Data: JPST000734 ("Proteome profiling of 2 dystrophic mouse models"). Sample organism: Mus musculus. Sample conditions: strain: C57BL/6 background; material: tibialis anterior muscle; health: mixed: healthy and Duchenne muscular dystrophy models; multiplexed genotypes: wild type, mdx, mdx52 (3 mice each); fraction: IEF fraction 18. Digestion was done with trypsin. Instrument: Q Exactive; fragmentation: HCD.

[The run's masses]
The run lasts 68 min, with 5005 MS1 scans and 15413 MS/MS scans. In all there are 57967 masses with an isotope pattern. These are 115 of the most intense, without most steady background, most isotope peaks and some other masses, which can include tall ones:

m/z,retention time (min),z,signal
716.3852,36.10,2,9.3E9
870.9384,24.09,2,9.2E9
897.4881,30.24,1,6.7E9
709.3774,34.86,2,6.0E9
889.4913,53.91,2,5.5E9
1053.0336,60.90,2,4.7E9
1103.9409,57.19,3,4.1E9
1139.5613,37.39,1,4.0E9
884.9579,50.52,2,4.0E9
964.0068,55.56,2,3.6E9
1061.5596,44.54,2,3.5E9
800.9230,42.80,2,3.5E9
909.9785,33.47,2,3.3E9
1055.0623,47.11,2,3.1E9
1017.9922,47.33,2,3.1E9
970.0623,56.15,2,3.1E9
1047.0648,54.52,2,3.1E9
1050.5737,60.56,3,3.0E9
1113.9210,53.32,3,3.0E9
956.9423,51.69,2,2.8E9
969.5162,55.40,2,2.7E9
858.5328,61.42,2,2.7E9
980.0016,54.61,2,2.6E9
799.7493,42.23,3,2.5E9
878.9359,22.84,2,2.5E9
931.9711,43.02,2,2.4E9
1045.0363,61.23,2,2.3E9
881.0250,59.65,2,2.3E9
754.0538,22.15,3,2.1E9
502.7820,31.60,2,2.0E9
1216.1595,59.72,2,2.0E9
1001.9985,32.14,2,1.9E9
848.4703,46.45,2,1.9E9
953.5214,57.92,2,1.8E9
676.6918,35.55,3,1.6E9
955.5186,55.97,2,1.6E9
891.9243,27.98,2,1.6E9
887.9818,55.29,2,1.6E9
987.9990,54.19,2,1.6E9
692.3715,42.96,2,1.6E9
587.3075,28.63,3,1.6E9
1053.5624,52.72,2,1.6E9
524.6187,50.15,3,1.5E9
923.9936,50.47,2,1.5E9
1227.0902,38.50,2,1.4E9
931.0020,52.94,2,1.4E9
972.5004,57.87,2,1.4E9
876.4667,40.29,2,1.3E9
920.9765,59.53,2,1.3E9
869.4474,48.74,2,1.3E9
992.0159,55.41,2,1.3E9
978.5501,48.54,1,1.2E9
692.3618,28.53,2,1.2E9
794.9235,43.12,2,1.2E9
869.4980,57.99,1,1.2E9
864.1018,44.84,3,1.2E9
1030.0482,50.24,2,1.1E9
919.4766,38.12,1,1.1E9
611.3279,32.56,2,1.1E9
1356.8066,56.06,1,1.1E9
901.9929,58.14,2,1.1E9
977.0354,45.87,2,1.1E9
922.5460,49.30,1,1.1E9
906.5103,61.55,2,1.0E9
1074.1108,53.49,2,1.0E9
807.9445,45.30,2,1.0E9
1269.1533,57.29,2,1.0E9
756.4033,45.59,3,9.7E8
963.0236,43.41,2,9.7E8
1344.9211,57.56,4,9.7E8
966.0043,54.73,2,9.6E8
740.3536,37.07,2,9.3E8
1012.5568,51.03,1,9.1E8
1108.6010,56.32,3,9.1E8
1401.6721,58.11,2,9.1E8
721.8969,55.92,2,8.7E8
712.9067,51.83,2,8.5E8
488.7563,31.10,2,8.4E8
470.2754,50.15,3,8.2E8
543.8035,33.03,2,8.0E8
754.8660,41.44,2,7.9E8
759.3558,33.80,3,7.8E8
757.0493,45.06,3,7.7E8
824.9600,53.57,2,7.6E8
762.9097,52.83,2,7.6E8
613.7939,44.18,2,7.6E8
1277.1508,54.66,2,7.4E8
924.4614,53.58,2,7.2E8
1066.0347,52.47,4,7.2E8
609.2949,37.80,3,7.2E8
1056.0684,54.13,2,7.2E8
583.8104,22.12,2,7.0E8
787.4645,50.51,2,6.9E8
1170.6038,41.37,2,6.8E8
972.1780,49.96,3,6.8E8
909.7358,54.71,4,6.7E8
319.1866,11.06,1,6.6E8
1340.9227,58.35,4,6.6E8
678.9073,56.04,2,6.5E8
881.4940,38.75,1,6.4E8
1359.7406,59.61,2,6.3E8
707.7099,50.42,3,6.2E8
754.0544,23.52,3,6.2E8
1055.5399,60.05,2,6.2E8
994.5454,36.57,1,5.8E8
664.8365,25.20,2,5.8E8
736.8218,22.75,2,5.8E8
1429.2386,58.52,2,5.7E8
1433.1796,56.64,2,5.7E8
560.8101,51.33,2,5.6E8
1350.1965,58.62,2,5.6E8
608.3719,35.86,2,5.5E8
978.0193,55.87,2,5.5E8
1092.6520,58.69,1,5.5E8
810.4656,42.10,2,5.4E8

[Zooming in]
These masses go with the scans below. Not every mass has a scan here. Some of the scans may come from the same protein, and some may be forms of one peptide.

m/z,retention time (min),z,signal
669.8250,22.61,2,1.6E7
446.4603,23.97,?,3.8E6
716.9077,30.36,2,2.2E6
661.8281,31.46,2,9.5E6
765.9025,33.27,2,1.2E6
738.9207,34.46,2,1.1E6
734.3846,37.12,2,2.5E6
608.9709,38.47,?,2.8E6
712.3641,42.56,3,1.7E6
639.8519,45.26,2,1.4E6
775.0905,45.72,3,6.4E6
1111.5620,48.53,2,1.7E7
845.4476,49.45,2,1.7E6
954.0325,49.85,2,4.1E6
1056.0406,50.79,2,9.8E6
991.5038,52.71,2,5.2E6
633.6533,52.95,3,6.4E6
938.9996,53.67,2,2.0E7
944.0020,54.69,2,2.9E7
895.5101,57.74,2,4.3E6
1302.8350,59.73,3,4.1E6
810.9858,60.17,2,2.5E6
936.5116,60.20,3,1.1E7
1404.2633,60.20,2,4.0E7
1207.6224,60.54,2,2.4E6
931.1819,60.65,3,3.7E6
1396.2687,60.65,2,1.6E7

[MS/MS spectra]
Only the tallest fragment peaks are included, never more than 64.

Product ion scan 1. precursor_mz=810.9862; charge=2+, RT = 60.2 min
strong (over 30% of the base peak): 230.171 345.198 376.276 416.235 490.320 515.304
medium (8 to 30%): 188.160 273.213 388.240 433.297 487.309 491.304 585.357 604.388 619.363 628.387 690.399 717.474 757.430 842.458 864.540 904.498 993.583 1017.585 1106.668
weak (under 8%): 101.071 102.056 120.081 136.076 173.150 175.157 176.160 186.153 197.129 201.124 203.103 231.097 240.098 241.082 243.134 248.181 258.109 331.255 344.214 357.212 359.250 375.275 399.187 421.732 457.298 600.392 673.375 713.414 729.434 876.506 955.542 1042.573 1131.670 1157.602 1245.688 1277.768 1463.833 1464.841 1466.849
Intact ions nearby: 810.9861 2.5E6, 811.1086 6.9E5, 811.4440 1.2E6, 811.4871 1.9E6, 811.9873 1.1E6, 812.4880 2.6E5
ID: (tmt)-DAVIEFLLDK(tmt)
Probability: 99%
Source protein: Replication termination factor 2 (Rtf2, Q99K95)
Fragment ions:
y1 +K(tmt) 376.28
y2 +D 491.30
y3 +L 604.39
y4 +L 717.47
y5 +F 864.54
y6 +E 993.58
y7 +I 1106.67
b1 +(tmt)-D 345.20
b2 +A 416.24
b3 +V 515.30
b4 +I 628.39
b5 +E 757.43
b6 +F 904.50
b7 +L 1017.59
b9 +LD 1245.69
y1-NH3 359.25
a2 388.24
a3 487.31
a4 600.39
a5 729.43
a6 876.51
IE internal 243.13
imm. E 102.06
imm. F 120.08
cleaved tag 230.17

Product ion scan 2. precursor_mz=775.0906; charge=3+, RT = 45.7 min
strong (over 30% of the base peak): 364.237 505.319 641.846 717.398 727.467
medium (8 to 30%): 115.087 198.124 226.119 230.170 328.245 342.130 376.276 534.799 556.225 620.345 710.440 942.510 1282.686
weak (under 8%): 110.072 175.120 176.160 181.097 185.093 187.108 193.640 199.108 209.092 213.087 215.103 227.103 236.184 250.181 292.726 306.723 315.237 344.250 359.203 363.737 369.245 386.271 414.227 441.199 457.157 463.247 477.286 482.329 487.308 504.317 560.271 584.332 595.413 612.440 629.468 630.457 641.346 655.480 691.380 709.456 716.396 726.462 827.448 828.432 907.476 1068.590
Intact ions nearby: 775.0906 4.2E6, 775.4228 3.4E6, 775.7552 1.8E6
ID: (tmt)-RLLDPEDVDVPQPDEK(tmt)
Probability: 99%
Source protein: Plectin (Plec, Q9QXS1)
Fragment ions:
y1 +K(tmt) 376.28
y2 +E 505.32
y3 +D 620.35
y4 +P 717.40
y4++ 359.20
y6 +PQ 942.51
b1 +(tmt)-R 386.27
b1++ 193.64
b2++ +L 250.18
b3 +L 612.44
b3++ 306.72
b4 +D 727.47
b4++ 364.24
b6++ +PE 477.29
b7 +D 1068.59
b7++ 534.80
b8++ +V 584.33
b9 +D 1282.69
b9++ 641.85
b10++ +V 691.38
y2-H2O 487.31
y5-H2O 827.45
y5-NH3 828.43
y5-H2O++ 414.23
y6-NH3++ 463.25
b2-NH3 482.33
b3-NH3 595.41
b4-H2O 709.46
b4-NH3 710.44
DP-CO internal 185.09
DV-CO internal 187.11
PQ-CO internal 198.12
PE-CO internal 199.11
PE-H2O internal 209.09
DP internal 213.09
DV internal 215.10
PQ internal 226.12
PE internal 227.10
DPE internal 342.13
PEDV internal 441.20
DPED internal 457.16
PEDVD internal 556.23
cleaved tag 230.17

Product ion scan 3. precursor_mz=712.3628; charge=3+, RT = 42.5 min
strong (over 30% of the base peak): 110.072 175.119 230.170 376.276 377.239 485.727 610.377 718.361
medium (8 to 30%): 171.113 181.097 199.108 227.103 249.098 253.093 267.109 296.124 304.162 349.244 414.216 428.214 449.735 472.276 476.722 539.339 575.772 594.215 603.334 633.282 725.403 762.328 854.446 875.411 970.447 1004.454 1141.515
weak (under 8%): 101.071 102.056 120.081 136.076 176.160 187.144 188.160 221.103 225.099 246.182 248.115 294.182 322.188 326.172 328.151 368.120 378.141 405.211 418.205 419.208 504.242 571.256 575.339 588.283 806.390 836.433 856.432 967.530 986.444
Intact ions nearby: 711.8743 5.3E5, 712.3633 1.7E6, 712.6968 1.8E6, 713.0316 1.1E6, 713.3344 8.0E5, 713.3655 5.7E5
ID: (tmt)-FPEDHDPTIEDAYK(tmt)
Probability: 99%
Source protein: GTP-binding protein Rit1 (Rit1, P70426)
Fragment ions:
y1 +K(tmt) 376.28
y2 +Y 539.34
y3 +A 610.38
y4 +D 725.40
y5 +E 854.45
y6 +I 967.53
b1 +(tmt)-F 377.24
b3 +PE 603.33
b4 +D 718.36
b5++ +H 428.21
b6 +D 970.45
b6++ 485.73
y5-H2O 836.43
b5-H2O++ 419.21
b6-H2O++ 476.72
b8-H2O++ 575.77
a1 349.24
a3 575.34
PT-CO internal 171.11
PT-H2O internal 181.10
PT internal 199.11
DH-CO internal 225.10
PE internal 227.10
DH internal 253.09
DHD internal 368.12
PEDHD internal 594.22
imm. E 102.06
imm. H 110.07
imm. F 120.08
imm. Y 136.08
cleaved tag 230.17

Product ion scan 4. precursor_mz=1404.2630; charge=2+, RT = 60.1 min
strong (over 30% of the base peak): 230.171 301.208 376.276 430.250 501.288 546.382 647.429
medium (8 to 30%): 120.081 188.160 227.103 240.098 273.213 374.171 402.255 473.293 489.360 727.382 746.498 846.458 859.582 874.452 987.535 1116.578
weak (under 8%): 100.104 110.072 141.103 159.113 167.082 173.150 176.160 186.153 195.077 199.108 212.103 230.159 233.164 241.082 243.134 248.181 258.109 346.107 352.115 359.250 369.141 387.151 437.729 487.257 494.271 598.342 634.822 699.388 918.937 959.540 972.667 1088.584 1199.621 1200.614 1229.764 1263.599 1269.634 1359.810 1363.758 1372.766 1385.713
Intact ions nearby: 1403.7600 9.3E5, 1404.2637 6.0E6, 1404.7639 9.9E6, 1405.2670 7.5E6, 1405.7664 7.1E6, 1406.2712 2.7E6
ID: (tmt)-AEAPEFIEM(ox)SVEQEILVTGIK(tmt)
Probability: 99%
Source protein: ATP synthase F(1) complex catalytic subunit beta, mitochondrial (Atp5f1b, P56480)
Fragment ions:
y1 +K(tmt) 376.28
y2 +I 489.36
y3 +G 546.38
y4 +T 647.43
y5 +V 746.50
y6 +L 859.58
y7 +I 972.67
y9 +QE 1229.76
b1 +(tmt)-A 301.21
b2 +E 430.25
b3 +A 501.29
b4 +P 598.34
b5 +E 727.38
b6 +F 874.45
b7 +I 987.54
b8 +E 1116.58
y1-NH3 359.25
b9-CH4SO 1199.62
b11-CH4SO 1385.71
a1 273.21
a2 402.26
a3 473.29
a5 699.39
a6 846.46
a7 959.54
a8 1088.58
PE-CO internal 199.11
PE internal 227.10
EQ-H2O internal 240.10
IE internal 243.13
EQ internal 258.11
EQE-H2O internal 369.14
PEF internal 374.17
EQE internal 387.15
PEFI internal 487.26
imm. F 120.08
cleaved tag 230.17

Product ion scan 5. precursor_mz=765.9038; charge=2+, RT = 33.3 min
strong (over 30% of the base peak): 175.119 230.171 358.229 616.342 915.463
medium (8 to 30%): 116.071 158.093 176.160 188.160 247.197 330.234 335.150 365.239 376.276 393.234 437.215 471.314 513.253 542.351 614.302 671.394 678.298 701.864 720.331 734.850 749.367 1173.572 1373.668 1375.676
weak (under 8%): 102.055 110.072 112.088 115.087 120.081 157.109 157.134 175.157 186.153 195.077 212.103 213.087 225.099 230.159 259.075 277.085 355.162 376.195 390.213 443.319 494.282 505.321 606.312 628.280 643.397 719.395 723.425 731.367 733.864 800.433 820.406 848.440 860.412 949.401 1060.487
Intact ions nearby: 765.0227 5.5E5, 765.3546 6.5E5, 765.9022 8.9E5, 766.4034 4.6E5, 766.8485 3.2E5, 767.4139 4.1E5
ID: (tmt)-QLAEEDLAQQ(deam)R
Probability: 70%
Not ruled out: (tmt)-QLAEEDLAQ(deam)QR - 25%
Source protein: Plectin (Plec, Q9QXS1)
Fragment ions, assuming the first:
y1 +R 175.12
y5 616.34
y6 +D 731.37
y7 +E 860.41
y9 +AE 1060.49
y10 +L 1173.57
b1 +(tmt)-Q 358.23
b2 +L 471.31
b3 +A 542.35
b4 +E 671.39
b5 +E 800.43
b6 +D 915.46
y1-H2O 157.11
y1-NH3 158.09
a1 330.23
a2 443.32
a4 643.40
imm. E 102.06
imm. R-NH3 112.09
cleaved tag 230.17

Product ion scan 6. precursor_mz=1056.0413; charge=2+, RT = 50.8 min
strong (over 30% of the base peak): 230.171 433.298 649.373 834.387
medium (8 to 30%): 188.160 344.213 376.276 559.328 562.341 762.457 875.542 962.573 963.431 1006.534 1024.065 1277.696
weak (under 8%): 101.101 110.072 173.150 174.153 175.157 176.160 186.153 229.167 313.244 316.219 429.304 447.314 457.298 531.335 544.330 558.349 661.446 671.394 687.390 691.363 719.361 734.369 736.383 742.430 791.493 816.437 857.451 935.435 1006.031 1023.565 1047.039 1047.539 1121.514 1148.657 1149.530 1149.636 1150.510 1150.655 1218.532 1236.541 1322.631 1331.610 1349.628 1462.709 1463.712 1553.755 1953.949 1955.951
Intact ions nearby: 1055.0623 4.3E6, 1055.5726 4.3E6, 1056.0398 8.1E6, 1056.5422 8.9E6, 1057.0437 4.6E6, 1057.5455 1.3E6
ID: (tmt)-TK(succ)C(cam)DEWSIISEGK(tmt)
Probability: 90%
Source protein: Serotransferrin (Tf, Q921I1)
Fragment ions:
y1 +K(tmt) 376.28
y2 +G 433.30
y3 +E 562.34
y4 +S 649.37
y5 +I 762.46
y6 +I 875.54
y7 +S 962.57
y8 +W 1148.66
y9 +E 1277.70
b2 +(tmt)-TK(succ) 559.33
b3 +C(cam) 719.36
b4 +D 834.39
b5 +E 963.43
b7 +WS 1236.54
b8 +I 1349.63
b9 +I 1462.71
y3-H2O 544.33
b7-H2O 1218.53
b8-H2O 1331.61
a2 531.34
a3 691.36
a5 935.44
prec-H2O++ 1047.04
cleaved tag 230.17
prec-H2O++ iso1 1047.54
b9 iso1 1463.71

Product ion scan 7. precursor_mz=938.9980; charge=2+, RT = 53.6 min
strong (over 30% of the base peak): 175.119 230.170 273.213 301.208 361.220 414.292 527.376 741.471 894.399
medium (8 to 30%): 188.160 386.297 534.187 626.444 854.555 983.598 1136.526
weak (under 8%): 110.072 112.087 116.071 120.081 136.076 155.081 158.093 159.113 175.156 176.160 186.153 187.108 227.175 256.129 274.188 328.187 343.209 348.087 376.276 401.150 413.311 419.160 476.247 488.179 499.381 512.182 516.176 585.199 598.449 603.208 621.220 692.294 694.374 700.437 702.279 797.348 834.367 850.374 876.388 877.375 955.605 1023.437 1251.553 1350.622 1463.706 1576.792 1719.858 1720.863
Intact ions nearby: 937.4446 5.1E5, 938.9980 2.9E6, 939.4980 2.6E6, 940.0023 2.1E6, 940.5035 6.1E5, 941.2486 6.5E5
ID: (tmt)-AILVDLEPGTM(diox)DSVR
Probability: 85%
Source protein: Tubulin beta-5 chain (Tubb5, P99024) (or a close relative)
Fragment ions:
y1 +R 175.12
y2 +V 274.19
y3 +S 361.22
y4 +D 476.25
y7 +GTM(diox) 797.35
y8 +P 894.40
y9 +E 1023.44
y10 +L 1136.53
y11 +D 1251.55
y12 +V 1350.62
y13 +L 1463.71
y14 +I 1576.79
b1 +(tmt)-A 301.21
b2 +I 414.29
b3 +L 527.38
b4 +V 626.44
b5 +D 741.47
b6 +L 854.56
b7 +E 983.60
y1-NH3 158.09
y3-H2O 343.21
y8-H2O 876.39
y8-NH3 877.38
a1 273.21
a2 386.30
a3 499.38
a4 598.45
a7 955.61
PG internal 155.08
SV-CO internal 159.11
SV internal 187.11
IL internal 227.18
PGT internal 256.13
LVD internal 328.19
PGTM(diox) internal 419.16
PGTM(diox)D internal 534.19
PGTM(diox)DS internal 621.22
imm. R-NH3 112.09
cleaved tag 230.17

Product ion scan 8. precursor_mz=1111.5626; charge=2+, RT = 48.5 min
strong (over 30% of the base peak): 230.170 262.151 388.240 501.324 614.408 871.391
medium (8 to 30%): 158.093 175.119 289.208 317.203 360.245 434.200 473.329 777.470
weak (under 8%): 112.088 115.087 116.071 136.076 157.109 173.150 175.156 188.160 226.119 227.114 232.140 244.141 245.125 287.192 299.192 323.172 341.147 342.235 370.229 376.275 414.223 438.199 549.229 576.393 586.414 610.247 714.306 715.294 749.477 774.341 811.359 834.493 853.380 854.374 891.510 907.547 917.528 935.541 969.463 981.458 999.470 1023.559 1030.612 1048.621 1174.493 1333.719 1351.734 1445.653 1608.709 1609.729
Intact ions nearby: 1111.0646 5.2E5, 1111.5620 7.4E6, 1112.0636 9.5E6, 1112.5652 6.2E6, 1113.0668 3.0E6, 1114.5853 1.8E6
ID: (tmt)-SALLYGTLSSEPPQDGDSR
Probability: 99%
Source protein: Complex I intermediate-associated protein 30, mitochondrial (Ndufaf1, Q9CWX2)
Fragment ions:
y1 +R 175.12
y2 +S 262.15
y4 +GD 434.20
y5 +D 549.23
y7 +PQ 774.34
y8 +P 871.39
y11 +SSE 1174.49
y14 +GTL 1445.65
y15 +Y 1608.71
b1 +(tmt)-S 317.20
b2 +A 388.24
b3 +L 501.32
b4 +L 614.41
b5 +Y 777.47
b6 +G 834.49
b7 +T 935.54
b8 +L 1048.62
b11 +SSE 1351.73
y1-H2O 157.11
y1-NH3 158.09
y2-H2O 244.14
y2-NH3 245.13
y8-H2O 853.38
b2-H2O 370.23
b7-H2O 917.53
b8-H2O 1030.61
b11-H2O 1333.72
a1 289.21
a2 360.25
a3 473.33
a4 586.41
a5 749.48
a7 907.55
PQ internal 226.12
PPQ internal 323.17
PQD internal 341.15
PPQD internal 438.20
PPQDGD internal 610.25
imm. R-NH3 112.09
imm. Y 136.08
cleaved tag 230.17

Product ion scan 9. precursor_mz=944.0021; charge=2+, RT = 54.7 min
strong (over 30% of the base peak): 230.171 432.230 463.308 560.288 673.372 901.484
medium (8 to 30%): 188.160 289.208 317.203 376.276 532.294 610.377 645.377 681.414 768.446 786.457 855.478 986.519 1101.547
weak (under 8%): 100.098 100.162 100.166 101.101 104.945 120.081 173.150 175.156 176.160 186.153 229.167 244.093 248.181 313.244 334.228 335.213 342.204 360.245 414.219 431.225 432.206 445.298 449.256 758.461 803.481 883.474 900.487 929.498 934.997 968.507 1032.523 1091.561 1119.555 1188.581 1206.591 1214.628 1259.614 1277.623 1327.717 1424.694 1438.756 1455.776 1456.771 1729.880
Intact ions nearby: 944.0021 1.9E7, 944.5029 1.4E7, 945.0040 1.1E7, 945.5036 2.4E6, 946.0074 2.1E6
ID: (tmt)-SDQLLDMSSAFSK(tmt)
Probability: 99%
Source protein: Vesicle-associated membrane protein 5 (Vamp5, Q9Z2P8)
Fragment ions:
y1 +K(tmt) 376.28
y2 +S 463.31
y3 +F 610.38
y4 +A 681.41
y5 +S 768.45
y6 +S 855.48
y7 +M 986.52
y8 +D 1101.55
y9 +L 1214.63
y10 +L 1327.72
y11 +Q 1455.78
b1 +(tmt)-S 317.20
b2 +D 432.23
b3 +Q 560.29
b4 +L 673.37
b5 +L 786.46
b6 +D 901.48
b7 +M 1032.52
b8 +S 1119.56
b9 +S 1206.59
b10 +A 1277.62
b11 +F 1424.69
y2-H2O 445.30
y7-H2O 968.51
y11-NH3 1438.76
b2-H2O 414.22
b6-H2O 883.47
b9-H2O 1188.58
b10-H2O 1259.61
a1 289.21
a3 532.29
a4 645.38
a5 758.46
a8 1091.56
prec-H2O++ 935.00
DQ internal 244.09
LLD internal 342.20
imm. F 120.08
cleaved tag 230.17
y11 iso1 1456.77

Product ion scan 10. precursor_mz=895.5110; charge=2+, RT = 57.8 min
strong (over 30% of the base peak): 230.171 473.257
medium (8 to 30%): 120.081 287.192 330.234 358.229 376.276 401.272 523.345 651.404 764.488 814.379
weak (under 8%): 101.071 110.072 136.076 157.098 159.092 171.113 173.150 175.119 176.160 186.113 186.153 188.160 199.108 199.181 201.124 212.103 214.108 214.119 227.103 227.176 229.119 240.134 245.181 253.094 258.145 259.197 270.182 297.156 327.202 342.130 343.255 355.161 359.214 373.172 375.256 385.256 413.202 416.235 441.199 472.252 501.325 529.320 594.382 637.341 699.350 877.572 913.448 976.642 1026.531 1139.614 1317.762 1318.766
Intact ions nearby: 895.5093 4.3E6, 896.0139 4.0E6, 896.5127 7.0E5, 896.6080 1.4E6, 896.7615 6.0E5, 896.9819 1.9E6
ID: (tmt)-GADPEDVILGAFK(tmt)
Probability: 75%
Fragment ions:
y1 +K(tmt) 376.28
y2 +F 523.35
y3 +A 594.38
y4 +G 651.40
y5 +L 764.49
y6 +I 877.57
y7 +V 976.64
y10 +PED 1317.76
b1 +(tmt)-G 287.19
b2 +A 358.23
b3 +D 473.26
b5 +PE 699.35
b6 +D 814.38
b7 +V 913.45
b8 +I 1026.53
b9 +L 1139.61
a1 259.20
a2 330.23
LG internal 171.11
PE-CO internal 199.11
IL-CO internal 199.18
PE internal 227.10
IL internal 227.18
DPE internal 342.13
PEDV internal 441.20
imm. F 120.08
cleaved tag 230.17
y10 iso1 1318.77

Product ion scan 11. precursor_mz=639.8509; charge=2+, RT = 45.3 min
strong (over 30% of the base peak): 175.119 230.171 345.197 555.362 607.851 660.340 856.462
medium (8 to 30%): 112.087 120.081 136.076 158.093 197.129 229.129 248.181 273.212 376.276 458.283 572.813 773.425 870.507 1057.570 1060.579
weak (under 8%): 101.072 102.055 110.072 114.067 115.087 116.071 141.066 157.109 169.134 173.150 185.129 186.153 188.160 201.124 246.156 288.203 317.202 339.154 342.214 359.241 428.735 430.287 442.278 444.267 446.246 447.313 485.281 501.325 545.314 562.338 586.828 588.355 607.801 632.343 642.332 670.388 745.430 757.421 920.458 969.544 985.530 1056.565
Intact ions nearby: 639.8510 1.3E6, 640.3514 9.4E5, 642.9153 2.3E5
ID: (tmt)-DISDLM(ox)LAR
Probability: 99%
Source protein: Rho guanine nucleotide exchange factor 11 (Arhgef11, Q68FM7)
Fragment ions:
y1 +R 175.12
y2 +A 246.16
y3 +L 359.24
b1 +(tmt)-D 345.20
b2 +I 458.28
b3 +S 545.31
b4 +D 660.34
b5 +L 773.43
b6 +M(ox) 920.46
y1-H2O 157.11
y1-NH3 158.09
y2-NH3 229.13
y3-NH3 342.21
y4-CH4SO 442.28
y5-CH4SO 555.36
y6-CH4SO 670.39
y7-CH4SO 757.42
y8-CH4SO 870.51
b4-H2O 642.33
b6-CH4SO 856.46
b7-CH4SO 969.54
a1 317.20
a2 430.29
a4 632.34
a5 745.43
prec-CH4SO++ 607.85
imm. R-NH3 112.09
cleaved tag 230.17

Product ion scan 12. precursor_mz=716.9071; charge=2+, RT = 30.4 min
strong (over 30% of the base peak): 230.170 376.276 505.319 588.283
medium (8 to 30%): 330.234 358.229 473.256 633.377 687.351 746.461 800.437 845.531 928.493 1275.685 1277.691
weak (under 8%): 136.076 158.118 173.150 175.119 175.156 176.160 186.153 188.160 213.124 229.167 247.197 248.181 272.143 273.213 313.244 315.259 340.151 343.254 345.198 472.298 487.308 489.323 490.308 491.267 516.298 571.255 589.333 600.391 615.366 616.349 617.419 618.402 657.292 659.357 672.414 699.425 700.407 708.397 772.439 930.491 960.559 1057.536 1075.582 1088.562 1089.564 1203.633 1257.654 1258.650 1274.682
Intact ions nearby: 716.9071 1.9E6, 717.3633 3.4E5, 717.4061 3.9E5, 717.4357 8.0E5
ID: (tmt)-QDDVIQEK(tmt)
Probability: 99%
Source protein: OTU domain-containing protein 7B (Otud7b, B2RUR8)
Fragment ions:
y1 +K(tmt) 376.28
y2 +E 505.32
y3 +Q 633.38
y4 +I 746.46
y5 +V 845.53
y6 +D 960.56
y7 +D 1075.58
b1 +(tmt)-Q 358.23
b2 +D 473.26
b3 +D 588.28
b4 +V 687.35
b5 +I 800.44
b6 +Q 928.49
b7 +E 1057.54
y2-H2O 487.31
y3-H2O 615.37
y3-NH3 616.35
b3-NH3 571.26
a1 330.23
a4 659.36
a5 772.44
prec-NH3++ 708.40
cleaved tag 230.17

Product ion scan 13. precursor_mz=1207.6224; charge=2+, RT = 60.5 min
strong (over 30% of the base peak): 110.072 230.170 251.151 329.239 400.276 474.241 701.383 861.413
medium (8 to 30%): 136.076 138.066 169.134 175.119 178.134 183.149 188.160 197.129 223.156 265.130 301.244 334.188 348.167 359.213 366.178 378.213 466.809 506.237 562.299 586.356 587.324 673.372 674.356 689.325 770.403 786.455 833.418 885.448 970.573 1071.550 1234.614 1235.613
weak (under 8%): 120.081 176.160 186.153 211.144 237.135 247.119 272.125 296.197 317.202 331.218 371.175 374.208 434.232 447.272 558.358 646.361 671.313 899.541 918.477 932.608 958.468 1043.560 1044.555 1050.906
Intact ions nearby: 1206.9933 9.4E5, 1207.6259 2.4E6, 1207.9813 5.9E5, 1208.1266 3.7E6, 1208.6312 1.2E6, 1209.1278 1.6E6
ID: (tmt)-VAWDC(cam)PIYPVVPVHLDGTF
Probability: 99%
Source protein: Ear6 protein (Ear6, Q923L7)
Fragment ions:
y6 689.33
y8 +PV 885.45
b1 +(tmt)-V 329.24
b2 +A 400.28
b3 +W 586.36
b4 +D 701.38
b5 +C(cam) 861.41
b6 +P 958.47
b7 +I 1071.55
b8 +Y 1234.61
y6-H2O 671.31
a1 301.24
a3 558.36
a5 833.42
a7 1043.56
PV-CO internal 169.13
PI-CO internal 183.15
PV internal 197.13
PI internal 211.14
HL-CO internal 223.16
VH internal 237.14
HL internal 251.15
PVV internal 296.20
PVH internal 334.19
HLD internal 366.18
C(cam)PI internal 371.18
PIY internal 374.21
PVHL internal 447.27
PVHLD internal 562.30
imm. H 110.07
imm. F 120.08
imm. Y 136.08
cleaved tag 230.17
a7 iso1 1044.56
b8 iso1 1235.61

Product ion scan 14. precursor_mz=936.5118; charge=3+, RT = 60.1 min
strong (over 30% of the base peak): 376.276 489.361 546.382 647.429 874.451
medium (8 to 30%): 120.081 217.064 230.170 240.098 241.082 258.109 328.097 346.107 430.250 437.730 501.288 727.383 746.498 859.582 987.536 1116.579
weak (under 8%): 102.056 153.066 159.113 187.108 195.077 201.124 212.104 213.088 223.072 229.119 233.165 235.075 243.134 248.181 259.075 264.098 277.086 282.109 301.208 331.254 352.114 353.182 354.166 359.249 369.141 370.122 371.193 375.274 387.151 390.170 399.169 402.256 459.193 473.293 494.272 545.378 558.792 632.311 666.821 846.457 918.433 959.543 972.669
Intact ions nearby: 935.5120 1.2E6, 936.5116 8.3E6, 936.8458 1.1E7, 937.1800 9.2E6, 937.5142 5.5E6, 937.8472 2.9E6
The same neutral mass as scan 4, in a different charge state and at about the same time. Recurring here: scan 4's b8, y1, y2, y3, y4, y5, y6 and y7.
ID: (tmt)-AEAPEFIEM(ox)SVEQEILVTGIK(tmt)
Probability: 99%
Source protein: ATP synthase F(1) complex catalytic subunit beta, mitochondrial (Atp5f1b, P56480)
Fragment ions:
y1 +K(tmt) 376.28
y2 +I 489.36
y3 +G 546.38
y4 +T 647.43
y5 +V 746.50
y6 +L 859.58
y7 +I 972.67
b1 +(tmt)-A 301.21
b2 +E 430.25
b3 +A 501.29
b5 +PE 727.38
b6 +F 874.45
b7 +I 987.54
b8 +E 1116.58
y1-NH3 359.25
a2 402.26
a3 473.29
a6 846.46
a7 959.54
SV-CO internal 159.11
SV internal 187.11
VT internal 201.12
M(ox)S-H2O internal 217.06
VE internal 229.12
M(ox)S internal 235.08
EQ-H2O internal 240.10
IE internal 243.13
EQ internal 258.11
EM(ox)-H2O internal 259.08
EM(ox) internal 277.09
QEI-H2O internal 353.18
EQE-H2O internal 369.14
QEI internal 371.19
EQE internal 387.15
IEM(ox) internal 390.17
imm. E 102.06
imm. F 120.08
cleaved tag 230.17

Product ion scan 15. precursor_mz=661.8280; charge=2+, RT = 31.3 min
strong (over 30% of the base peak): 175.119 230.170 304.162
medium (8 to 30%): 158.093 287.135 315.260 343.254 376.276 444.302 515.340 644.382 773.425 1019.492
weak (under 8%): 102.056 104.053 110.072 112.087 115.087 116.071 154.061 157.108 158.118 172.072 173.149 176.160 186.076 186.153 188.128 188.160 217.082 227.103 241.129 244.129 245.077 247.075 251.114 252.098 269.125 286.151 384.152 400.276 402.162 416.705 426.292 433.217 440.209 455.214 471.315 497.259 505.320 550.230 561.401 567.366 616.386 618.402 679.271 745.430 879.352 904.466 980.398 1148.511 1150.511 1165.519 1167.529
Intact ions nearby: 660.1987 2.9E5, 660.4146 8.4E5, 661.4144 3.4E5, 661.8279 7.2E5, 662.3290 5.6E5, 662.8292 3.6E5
ID: (tmt)-LTAEEMDER
Probability: 99%
Source protein: Ras GTPase-activating-like protein IQGAP1 (Iqgap1, Q9JKF1)
Fragment ions:
y1 +R 175.12
y2 +E 304.16
y4 +MD 550.23
y5 +E 679.27
y7 +AE 879.35
y8 +T 980.40
b1 +(tmt)-L 343.25
b2 +T 444.30
b3 +A 515.34
b4 +E 644.38
b5 +E 773.43
b6 +M 904.47
b7 +D 1019.49
y1-H2O 157.11
y1-NH3 158.09
y2-H2O 286.15
y2-NH3 287.14
y3-NH3 402.16
b2-H2O 426.29
a1 315.26
a4 616.39
a5 745.43
DE-CO internal 217.08
DE internal 245.08
MD internal 247.08
imm. E 102.06
imm. M 104.05
imm. R-NH3 112.09
cleaved tag 230.17

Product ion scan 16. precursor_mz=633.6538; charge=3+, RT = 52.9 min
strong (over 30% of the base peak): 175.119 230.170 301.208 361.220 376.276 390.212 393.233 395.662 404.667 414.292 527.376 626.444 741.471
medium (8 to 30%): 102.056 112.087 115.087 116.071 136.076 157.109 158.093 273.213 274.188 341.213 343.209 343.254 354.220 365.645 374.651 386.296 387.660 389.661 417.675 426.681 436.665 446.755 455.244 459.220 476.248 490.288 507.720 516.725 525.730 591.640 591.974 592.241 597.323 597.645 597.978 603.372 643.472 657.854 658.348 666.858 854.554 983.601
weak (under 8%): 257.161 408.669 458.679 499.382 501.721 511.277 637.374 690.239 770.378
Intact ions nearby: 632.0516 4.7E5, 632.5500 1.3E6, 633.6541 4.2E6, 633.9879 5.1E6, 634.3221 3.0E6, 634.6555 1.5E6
ID: no reliable match

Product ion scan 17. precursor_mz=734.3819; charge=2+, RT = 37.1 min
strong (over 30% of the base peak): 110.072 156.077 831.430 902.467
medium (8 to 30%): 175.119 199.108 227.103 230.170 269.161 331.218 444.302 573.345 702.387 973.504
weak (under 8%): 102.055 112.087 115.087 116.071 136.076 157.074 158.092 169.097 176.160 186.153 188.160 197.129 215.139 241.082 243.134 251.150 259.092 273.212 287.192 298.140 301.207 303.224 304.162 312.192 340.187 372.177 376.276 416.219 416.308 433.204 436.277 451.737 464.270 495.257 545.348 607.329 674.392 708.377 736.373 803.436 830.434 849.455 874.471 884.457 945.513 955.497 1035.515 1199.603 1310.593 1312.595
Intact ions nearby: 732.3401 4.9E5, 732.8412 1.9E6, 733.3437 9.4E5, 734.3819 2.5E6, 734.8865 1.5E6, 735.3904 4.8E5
ID: (tmt)-TIEEEAAPEIH
Probability: 99%
Source protein: Voltage-dependent L-type calcium channel subunit alpha-1S (Cacna1s, Q02789)
Fragment ions:
y1 +H 156.08
y2 +I 269.16
y4 +PE 495.26
b1 +(tmt)-T 331.22
b2 +I 444.30
b3 +E 573.35
b4 +E 702.39
b5 +E 831.43
b6 +A 902.47
b7 +A 973.50
b9 +PE 1199.60
y2-H2O 251.15
b6-H2O 884.46
b7-H2O 955.50
a1 303.22
a2 416.31
a3 545.35
a4 674.39
a5 803.44
a6 874.47
a7 945.51
AP internal 169.10
PE-CO internal 199.11
IE-CO internal 215.14
PE internal 227.10
EE-H2O internal 241.08
IE internal 243.13
EE internal 259.09
APE internal 298.14
PEI internal 340.19
IEE internal 372.18
imm. E 102.06
imm. H 110.07
cleaved tag 230.17

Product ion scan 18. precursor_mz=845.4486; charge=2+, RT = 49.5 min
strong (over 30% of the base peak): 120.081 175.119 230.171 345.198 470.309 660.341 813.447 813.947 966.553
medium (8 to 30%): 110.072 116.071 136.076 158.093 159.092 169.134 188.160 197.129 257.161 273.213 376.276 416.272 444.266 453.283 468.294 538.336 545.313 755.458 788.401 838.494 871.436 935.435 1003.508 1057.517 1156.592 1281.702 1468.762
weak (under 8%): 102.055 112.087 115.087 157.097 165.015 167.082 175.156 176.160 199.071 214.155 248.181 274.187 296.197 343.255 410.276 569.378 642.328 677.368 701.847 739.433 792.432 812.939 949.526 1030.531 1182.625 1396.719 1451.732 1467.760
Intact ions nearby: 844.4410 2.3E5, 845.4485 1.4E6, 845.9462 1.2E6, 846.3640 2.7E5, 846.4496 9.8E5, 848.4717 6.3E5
ID: (tmt)-DVTDQM(ox)WVPVVR
Probability: 99%
Source protein: Phosphoglycerate mutase 2 (Pgam2, O70250)
Fragment ions:
y1 +R 175.12
y2 +V 274.19
y4 +PV 470.31
y5 +V 569.38
y6 +W 755.46
b1 +(tmt)-D 345.20
b2 +V 444.27
b3 +T 545.31
b4 +D 660.34
b5 +Q 788.40
b6 +M(ox) 935.44
y1-NH3 158.09
y2-NH3 257.16
y4-NH3 453.28
y7-CH4SO 838.49
y8-CH4SO 966.55
y10-CH4SO 1182.63
y11-CH4SO 1281.70
b4-H2O 642.33
b6-CH4SO 871.44
b7-CH4SO 1057.52
b8-CH4SO 1156.59
a2 416.27
prec-CH4SO++ 813.45
VPV internal 296.20
imm. R-NH3 112.09
imm. W 159.09
cleaved tag 230.17
prec-CH4SO++ iso1 813.95

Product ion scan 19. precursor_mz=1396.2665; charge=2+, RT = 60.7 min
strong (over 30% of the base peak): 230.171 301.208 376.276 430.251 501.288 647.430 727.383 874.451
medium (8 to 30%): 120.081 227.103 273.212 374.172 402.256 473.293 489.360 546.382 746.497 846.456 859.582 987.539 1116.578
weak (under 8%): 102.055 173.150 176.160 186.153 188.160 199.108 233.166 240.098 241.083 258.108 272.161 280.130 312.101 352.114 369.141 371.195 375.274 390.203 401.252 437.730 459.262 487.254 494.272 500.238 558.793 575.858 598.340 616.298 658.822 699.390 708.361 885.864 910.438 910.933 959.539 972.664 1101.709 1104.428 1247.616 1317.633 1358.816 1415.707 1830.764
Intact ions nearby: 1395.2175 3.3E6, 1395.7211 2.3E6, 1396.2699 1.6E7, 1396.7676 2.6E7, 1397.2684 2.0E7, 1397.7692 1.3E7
Against scan 4, this peptide measures about 15.99 Da lighter. Recurring here: that scan's b8, y1, y2, y3, y4, y5, y6 and y7.
ID: (tmt)-AEAPEFIEMSVEQEILVTGIK(tmt)
Probability: 99%
Source protein: ATP synthase F(1) complex catalytic subunit beta, mitochondrial (Atp5f1b, P56480)
Fragment ions:
y1 +K(tmt) 376.28
y2 +I 489.36
y3 +G 546.38
y4 +T 647.43
y5 +V 746.50
y6 +L 859.58
y7 +I 972.66
y8 +E 1101.71
y10 +EQ 1358.82
y15++ 959.54
b1 +(tmt)-A 301.21
b2 +E 430.25
b3 +A 501.29
b4 +P 598.34
b5 +E 727.38
b6 +F 874.45
b7 +I 987.54
b8 +E 1116.58
b9 +M 1247.62
b11-H2O 1415.71
a1 273.21
a2 402.26
a3 473.29
a5 699.39
a6 846.46
PE-CO internal 199.11
PE internal 227.10
EQ-H2O internal 240.10
EQ internal 258.11
TGI internal 272.16
QEI internal 371.20
PEF internal 374.17
EFI internal 390.20
PEFI internal 487.25
EQEI internal 500.24
PEFIE internal 616.30
imm. E 102.06
imm. F 120.08
cleaved tag 230.17

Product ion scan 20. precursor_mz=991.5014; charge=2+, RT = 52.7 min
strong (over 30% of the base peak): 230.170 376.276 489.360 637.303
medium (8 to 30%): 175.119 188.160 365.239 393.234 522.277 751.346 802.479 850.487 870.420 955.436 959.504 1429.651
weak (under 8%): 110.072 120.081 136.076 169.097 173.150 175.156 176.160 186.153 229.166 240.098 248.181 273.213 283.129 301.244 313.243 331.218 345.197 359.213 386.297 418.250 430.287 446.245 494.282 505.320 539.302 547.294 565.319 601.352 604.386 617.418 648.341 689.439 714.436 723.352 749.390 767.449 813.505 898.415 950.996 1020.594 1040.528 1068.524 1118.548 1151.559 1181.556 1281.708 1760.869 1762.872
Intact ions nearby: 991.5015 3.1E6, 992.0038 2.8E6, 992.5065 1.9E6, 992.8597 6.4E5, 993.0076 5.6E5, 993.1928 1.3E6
ID: (tmt)-YEDNFGLM(ox)YDLK(tmt)
Probability: 99%
Source protein: Histidine--tRNA ligase, mitochondrial (Hars2, Q99KK9)
Fragment ions:
y1 +K(tmt) 376.28
y2 +L 489.36
y3 +D 604.39
y4 +Y 767.45
b1 +(tmt)-Y 393.23
b2 +E 522.28
b3 +D 637.30
b4 +N 751.35
b5 +F 898.42
b6 +G 955.44
b7 +L 1068.52
y5-CH4SO 850.49
y7-CH4SO 1020.59
y9-CH4SO 1281.71
b8-CH4SO 1151.56
b10-CH4SO 1429.65
a1 365.24
a2 494.28
a4 723.35
a5 870.42
a7 1040.53
prec-CH4SO++ 959.50
imm. F 120.08
imm. Y 136.08
cleaved tag 230.17

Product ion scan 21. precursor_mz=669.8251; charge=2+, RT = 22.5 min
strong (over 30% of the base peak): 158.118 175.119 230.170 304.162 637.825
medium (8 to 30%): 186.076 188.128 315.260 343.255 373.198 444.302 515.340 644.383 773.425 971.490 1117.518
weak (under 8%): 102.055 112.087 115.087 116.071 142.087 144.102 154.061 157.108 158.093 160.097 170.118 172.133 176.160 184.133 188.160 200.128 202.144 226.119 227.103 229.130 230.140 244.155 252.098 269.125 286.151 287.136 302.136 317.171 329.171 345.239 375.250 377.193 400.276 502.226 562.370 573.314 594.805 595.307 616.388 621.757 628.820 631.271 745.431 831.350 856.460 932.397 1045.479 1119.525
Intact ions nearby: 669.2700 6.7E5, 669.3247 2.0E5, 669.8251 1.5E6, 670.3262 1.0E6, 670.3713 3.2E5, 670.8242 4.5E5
Relative to scan 15, the neutral mass is about 15.99 Da heavier. The peaks in common include that scan's b1, b2, b3, b4, b5, y1 and y2.
ID: (tmt)-LTAEEM(ox)DER
Probability: 99%
Source protein: Ras GTPase-activating-like protein IQGAP1 (Iqgap1, Q9JKF1)
Fragment ions:
y1 +R 175.12
y2 +E 304.16
b1 +(tmt)-L 343.26
b2 +T 444.30
b3 +A 515.34
b4 +E 644.38
b5 +E 773.43
y1-H2O 157.11
y1-NH3 158.09
y2-H2O 286.15
y2-NH3 287.14
y4-CH4SO 502.23
y5-CH4SO 631.27
y7-CH4SO 831.35
y8-CH4SO 932.40
b6-CH4SO 856.46
b7-CH4SO 971.49
a1 315.26
a4 616.39
a5 745.43
prec-CH4SO++ 637.83
TAE internal 302.14
imm. E 102.06
imm. R-NH3 112.09
cleaved tag 230.17

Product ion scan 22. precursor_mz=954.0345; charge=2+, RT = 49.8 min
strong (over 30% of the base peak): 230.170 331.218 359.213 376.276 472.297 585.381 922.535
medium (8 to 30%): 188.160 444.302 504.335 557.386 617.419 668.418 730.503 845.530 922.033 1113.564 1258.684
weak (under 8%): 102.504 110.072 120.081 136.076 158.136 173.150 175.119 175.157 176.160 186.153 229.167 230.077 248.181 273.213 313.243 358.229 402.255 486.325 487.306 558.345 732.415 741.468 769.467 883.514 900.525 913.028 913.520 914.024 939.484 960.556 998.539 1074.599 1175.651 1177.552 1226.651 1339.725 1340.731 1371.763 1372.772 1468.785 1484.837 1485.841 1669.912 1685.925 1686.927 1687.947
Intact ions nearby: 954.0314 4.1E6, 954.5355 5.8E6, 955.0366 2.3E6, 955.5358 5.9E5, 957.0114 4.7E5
ID: (tmt)-ELIM(ox)TNDDILQK(tmt)
Probability: 99%
Source protein: Armadillo repeat-containing protein 8 (Armc8, Q9DBR3)
Fragment ions:
y1 +K(tmt) 376.28
y2 +Q 504.34
y3 +L 617.42
y4 +I 730.50
y5 +D 845.53
y6 +D 960.56
y7 +N 1074.60
y8 +T 1175.65
b1 +(tmt)-E 359.21
b2 +L 472.30
b3 +I 585.38
b4 +M(ox) 732.42
b8 1177.55
y2-H2O 486.33
y2-NH3 487.31
y9-CH4SO 1258.68
y10-CH4SO 1371.76
b4-CH4SO 668.42
b5-CH4SO 769.47
b6-CH4SO 883.51
b7-CH4SO 998.54
b8-CH4SO 1113.56
b9-CH4SO 1226.65
b10-CH4SO 1339.73
a1 331.22
a2 444.30
a3 557.39
prec-CH4SO++ 922.03
ND internal 230.08
cleaved tag 230.17
prec-CH4SO++ iso1 922.54
y10-CH4SO iso1 1372.77

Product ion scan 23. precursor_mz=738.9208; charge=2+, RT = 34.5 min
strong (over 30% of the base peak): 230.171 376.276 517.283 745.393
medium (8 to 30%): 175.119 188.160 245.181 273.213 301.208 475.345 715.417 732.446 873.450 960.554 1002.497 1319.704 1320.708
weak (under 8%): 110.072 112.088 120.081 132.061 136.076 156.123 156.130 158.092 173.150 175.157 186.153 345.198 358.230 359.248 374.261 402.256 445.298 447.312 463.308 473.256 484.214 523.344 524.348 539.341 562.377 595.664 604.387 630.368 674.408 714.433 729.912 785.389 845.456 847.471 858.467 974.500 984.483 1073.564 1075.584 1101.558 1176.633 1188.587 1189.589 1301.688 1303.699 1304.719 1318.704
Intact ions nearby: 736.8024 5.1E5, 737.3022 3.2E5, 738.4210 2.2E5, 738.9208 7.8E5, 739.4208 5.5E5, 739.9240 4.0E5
ID: (tmt)-ATDLDQEVK(tmt)
Probability: 99%
Source protein: Cullin-associated NEDD8-dissociated protein 2 (Cand2, Q6ZQ73)
Fragment ions:
y1 +K(tmt) 376.28
y2 +V 475.35
y3 +E 604.39
y4 +Q 732.45
y5 +D 847.47
y6 +L 960.55
y7 +D 1075.58
y8 +T 1176.63
b1 +(tmt)-A 301.21
b2 +T 402.26
b3 +D 517.28
b4 +L 630.37
b5 +D 745.39
b6 +Q 873.45
b7 +E 1002.50
b8 +V 1101.56
y1-NH3 359.25
y4-H2O 714.43
y4-NH3 715.42
b7-H2O 984.48
a1 273.21
a2 374.26
a6 845.46
a7 974.50
a8 1073.56
prec-H2O++ 729.91
cleaved tag 230.17

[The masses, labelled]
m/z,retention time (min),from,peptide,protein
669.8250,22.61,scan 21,(tmt)-LTAEEM(ox)DER,Iqgap1
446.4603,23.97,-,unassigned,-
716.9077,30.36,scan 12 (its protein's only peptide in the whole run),(tmt)-QDDVIQEK(tmt),Otud7b (rests on one peptide)
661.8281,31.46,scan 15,(tmt)-LTAEEMDER,Iqgap1
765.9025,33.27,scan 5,(tmt)-QLAEEDLAQQ(deam)R (site uncertain),Plec
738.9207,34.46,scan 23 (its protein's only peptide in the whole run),(tmt)-ATDLDQEVK(tmt),Cand2 (rests on one peptide)
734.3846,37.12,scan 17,(tmt)-TIEEEAAPEIH,Cacna1s
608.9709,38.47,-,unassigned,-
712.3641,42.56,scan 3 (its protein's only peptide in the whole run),(tmt)-FPEDHDPTIEDAYK(tmt),Rit1 (rests on one peptide)
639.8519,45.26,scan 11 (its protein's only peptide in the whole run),(tmt)-DISDLM(ox)LAR,Arhgef11 (rests on one peptide)
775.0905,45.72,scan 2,(tmt)-RLLDPEDVDVPQPDEK(tmt),Plec
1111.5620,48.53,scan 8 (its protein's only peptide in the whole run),(tmt)-SALLYGTLSSEPPQDGDSR,Ndufaf1 (rests on one peptide)
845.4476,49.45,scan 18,(tmt)-DVTDQM(ox)WVPVVR,Pgam2
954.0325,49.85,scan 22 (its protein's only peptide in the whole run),(tmt)-ELIM(ox)TNDDILQK(tmt),Armc8 (rests on one peptide)
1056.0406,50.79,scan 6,(tmt)-TK(succ)C(cam)DEWSIISEGK(tmt),Tf
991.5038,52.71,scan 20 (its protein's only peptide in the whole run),(tmt)-YEDNFGLM(ox)YDLK(tmt),Hars2 (rests on one peptide)
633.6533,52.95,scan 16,unassigned,-
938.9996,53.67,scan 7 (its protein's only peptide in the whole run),(tmt)-AILVDLEPGTM(diox)DSVR,Tubb5 (or a close relative) (rests on one peptide)
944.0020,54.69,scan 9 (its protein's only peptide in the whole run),(tmt)-SDQLLDMSSAFSK(tmt),Vamp5 (rests on one peptide)
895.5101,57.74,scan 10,(tmt)-GADPEDVILGAFK(tmt) (uncertain),-
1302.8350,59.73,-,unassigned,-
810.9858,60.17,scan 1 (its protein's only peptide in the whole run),(tmt)-DAVIEFLLDK(tmt),Rtf2 (rests on one peptide)
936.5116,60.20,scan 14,(tmt)-AEAPEFIEM(ox)SVEQEILVTGIK(tmt),Atp5f1b
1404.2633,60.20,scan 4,(tmt)-AEAPEFIEM(ox)SVEQEILVTGIK(tmt),Atp5f1b
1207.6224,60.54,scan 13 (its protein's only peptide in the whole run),(tmt)-VAWDC(cam)PIYPVVPVHLDGTF,Ear6 (rests on one peptide)
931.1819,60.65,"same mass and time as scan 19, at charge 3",(tmt)-AEAPEFIEMSVEQEILVTGIK(tmt),Atp5f1b
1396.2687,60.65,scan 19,(tmt)-AEAPEFIEMSVEQEILVTGIK(tmt),Atp5f1b

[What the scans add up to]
- Scans 2 and 5: 2 peptides of Plectin (Plec, Q9QXS1). These scans cover residues 382-397 and 2440-2450 of its 4691 residues.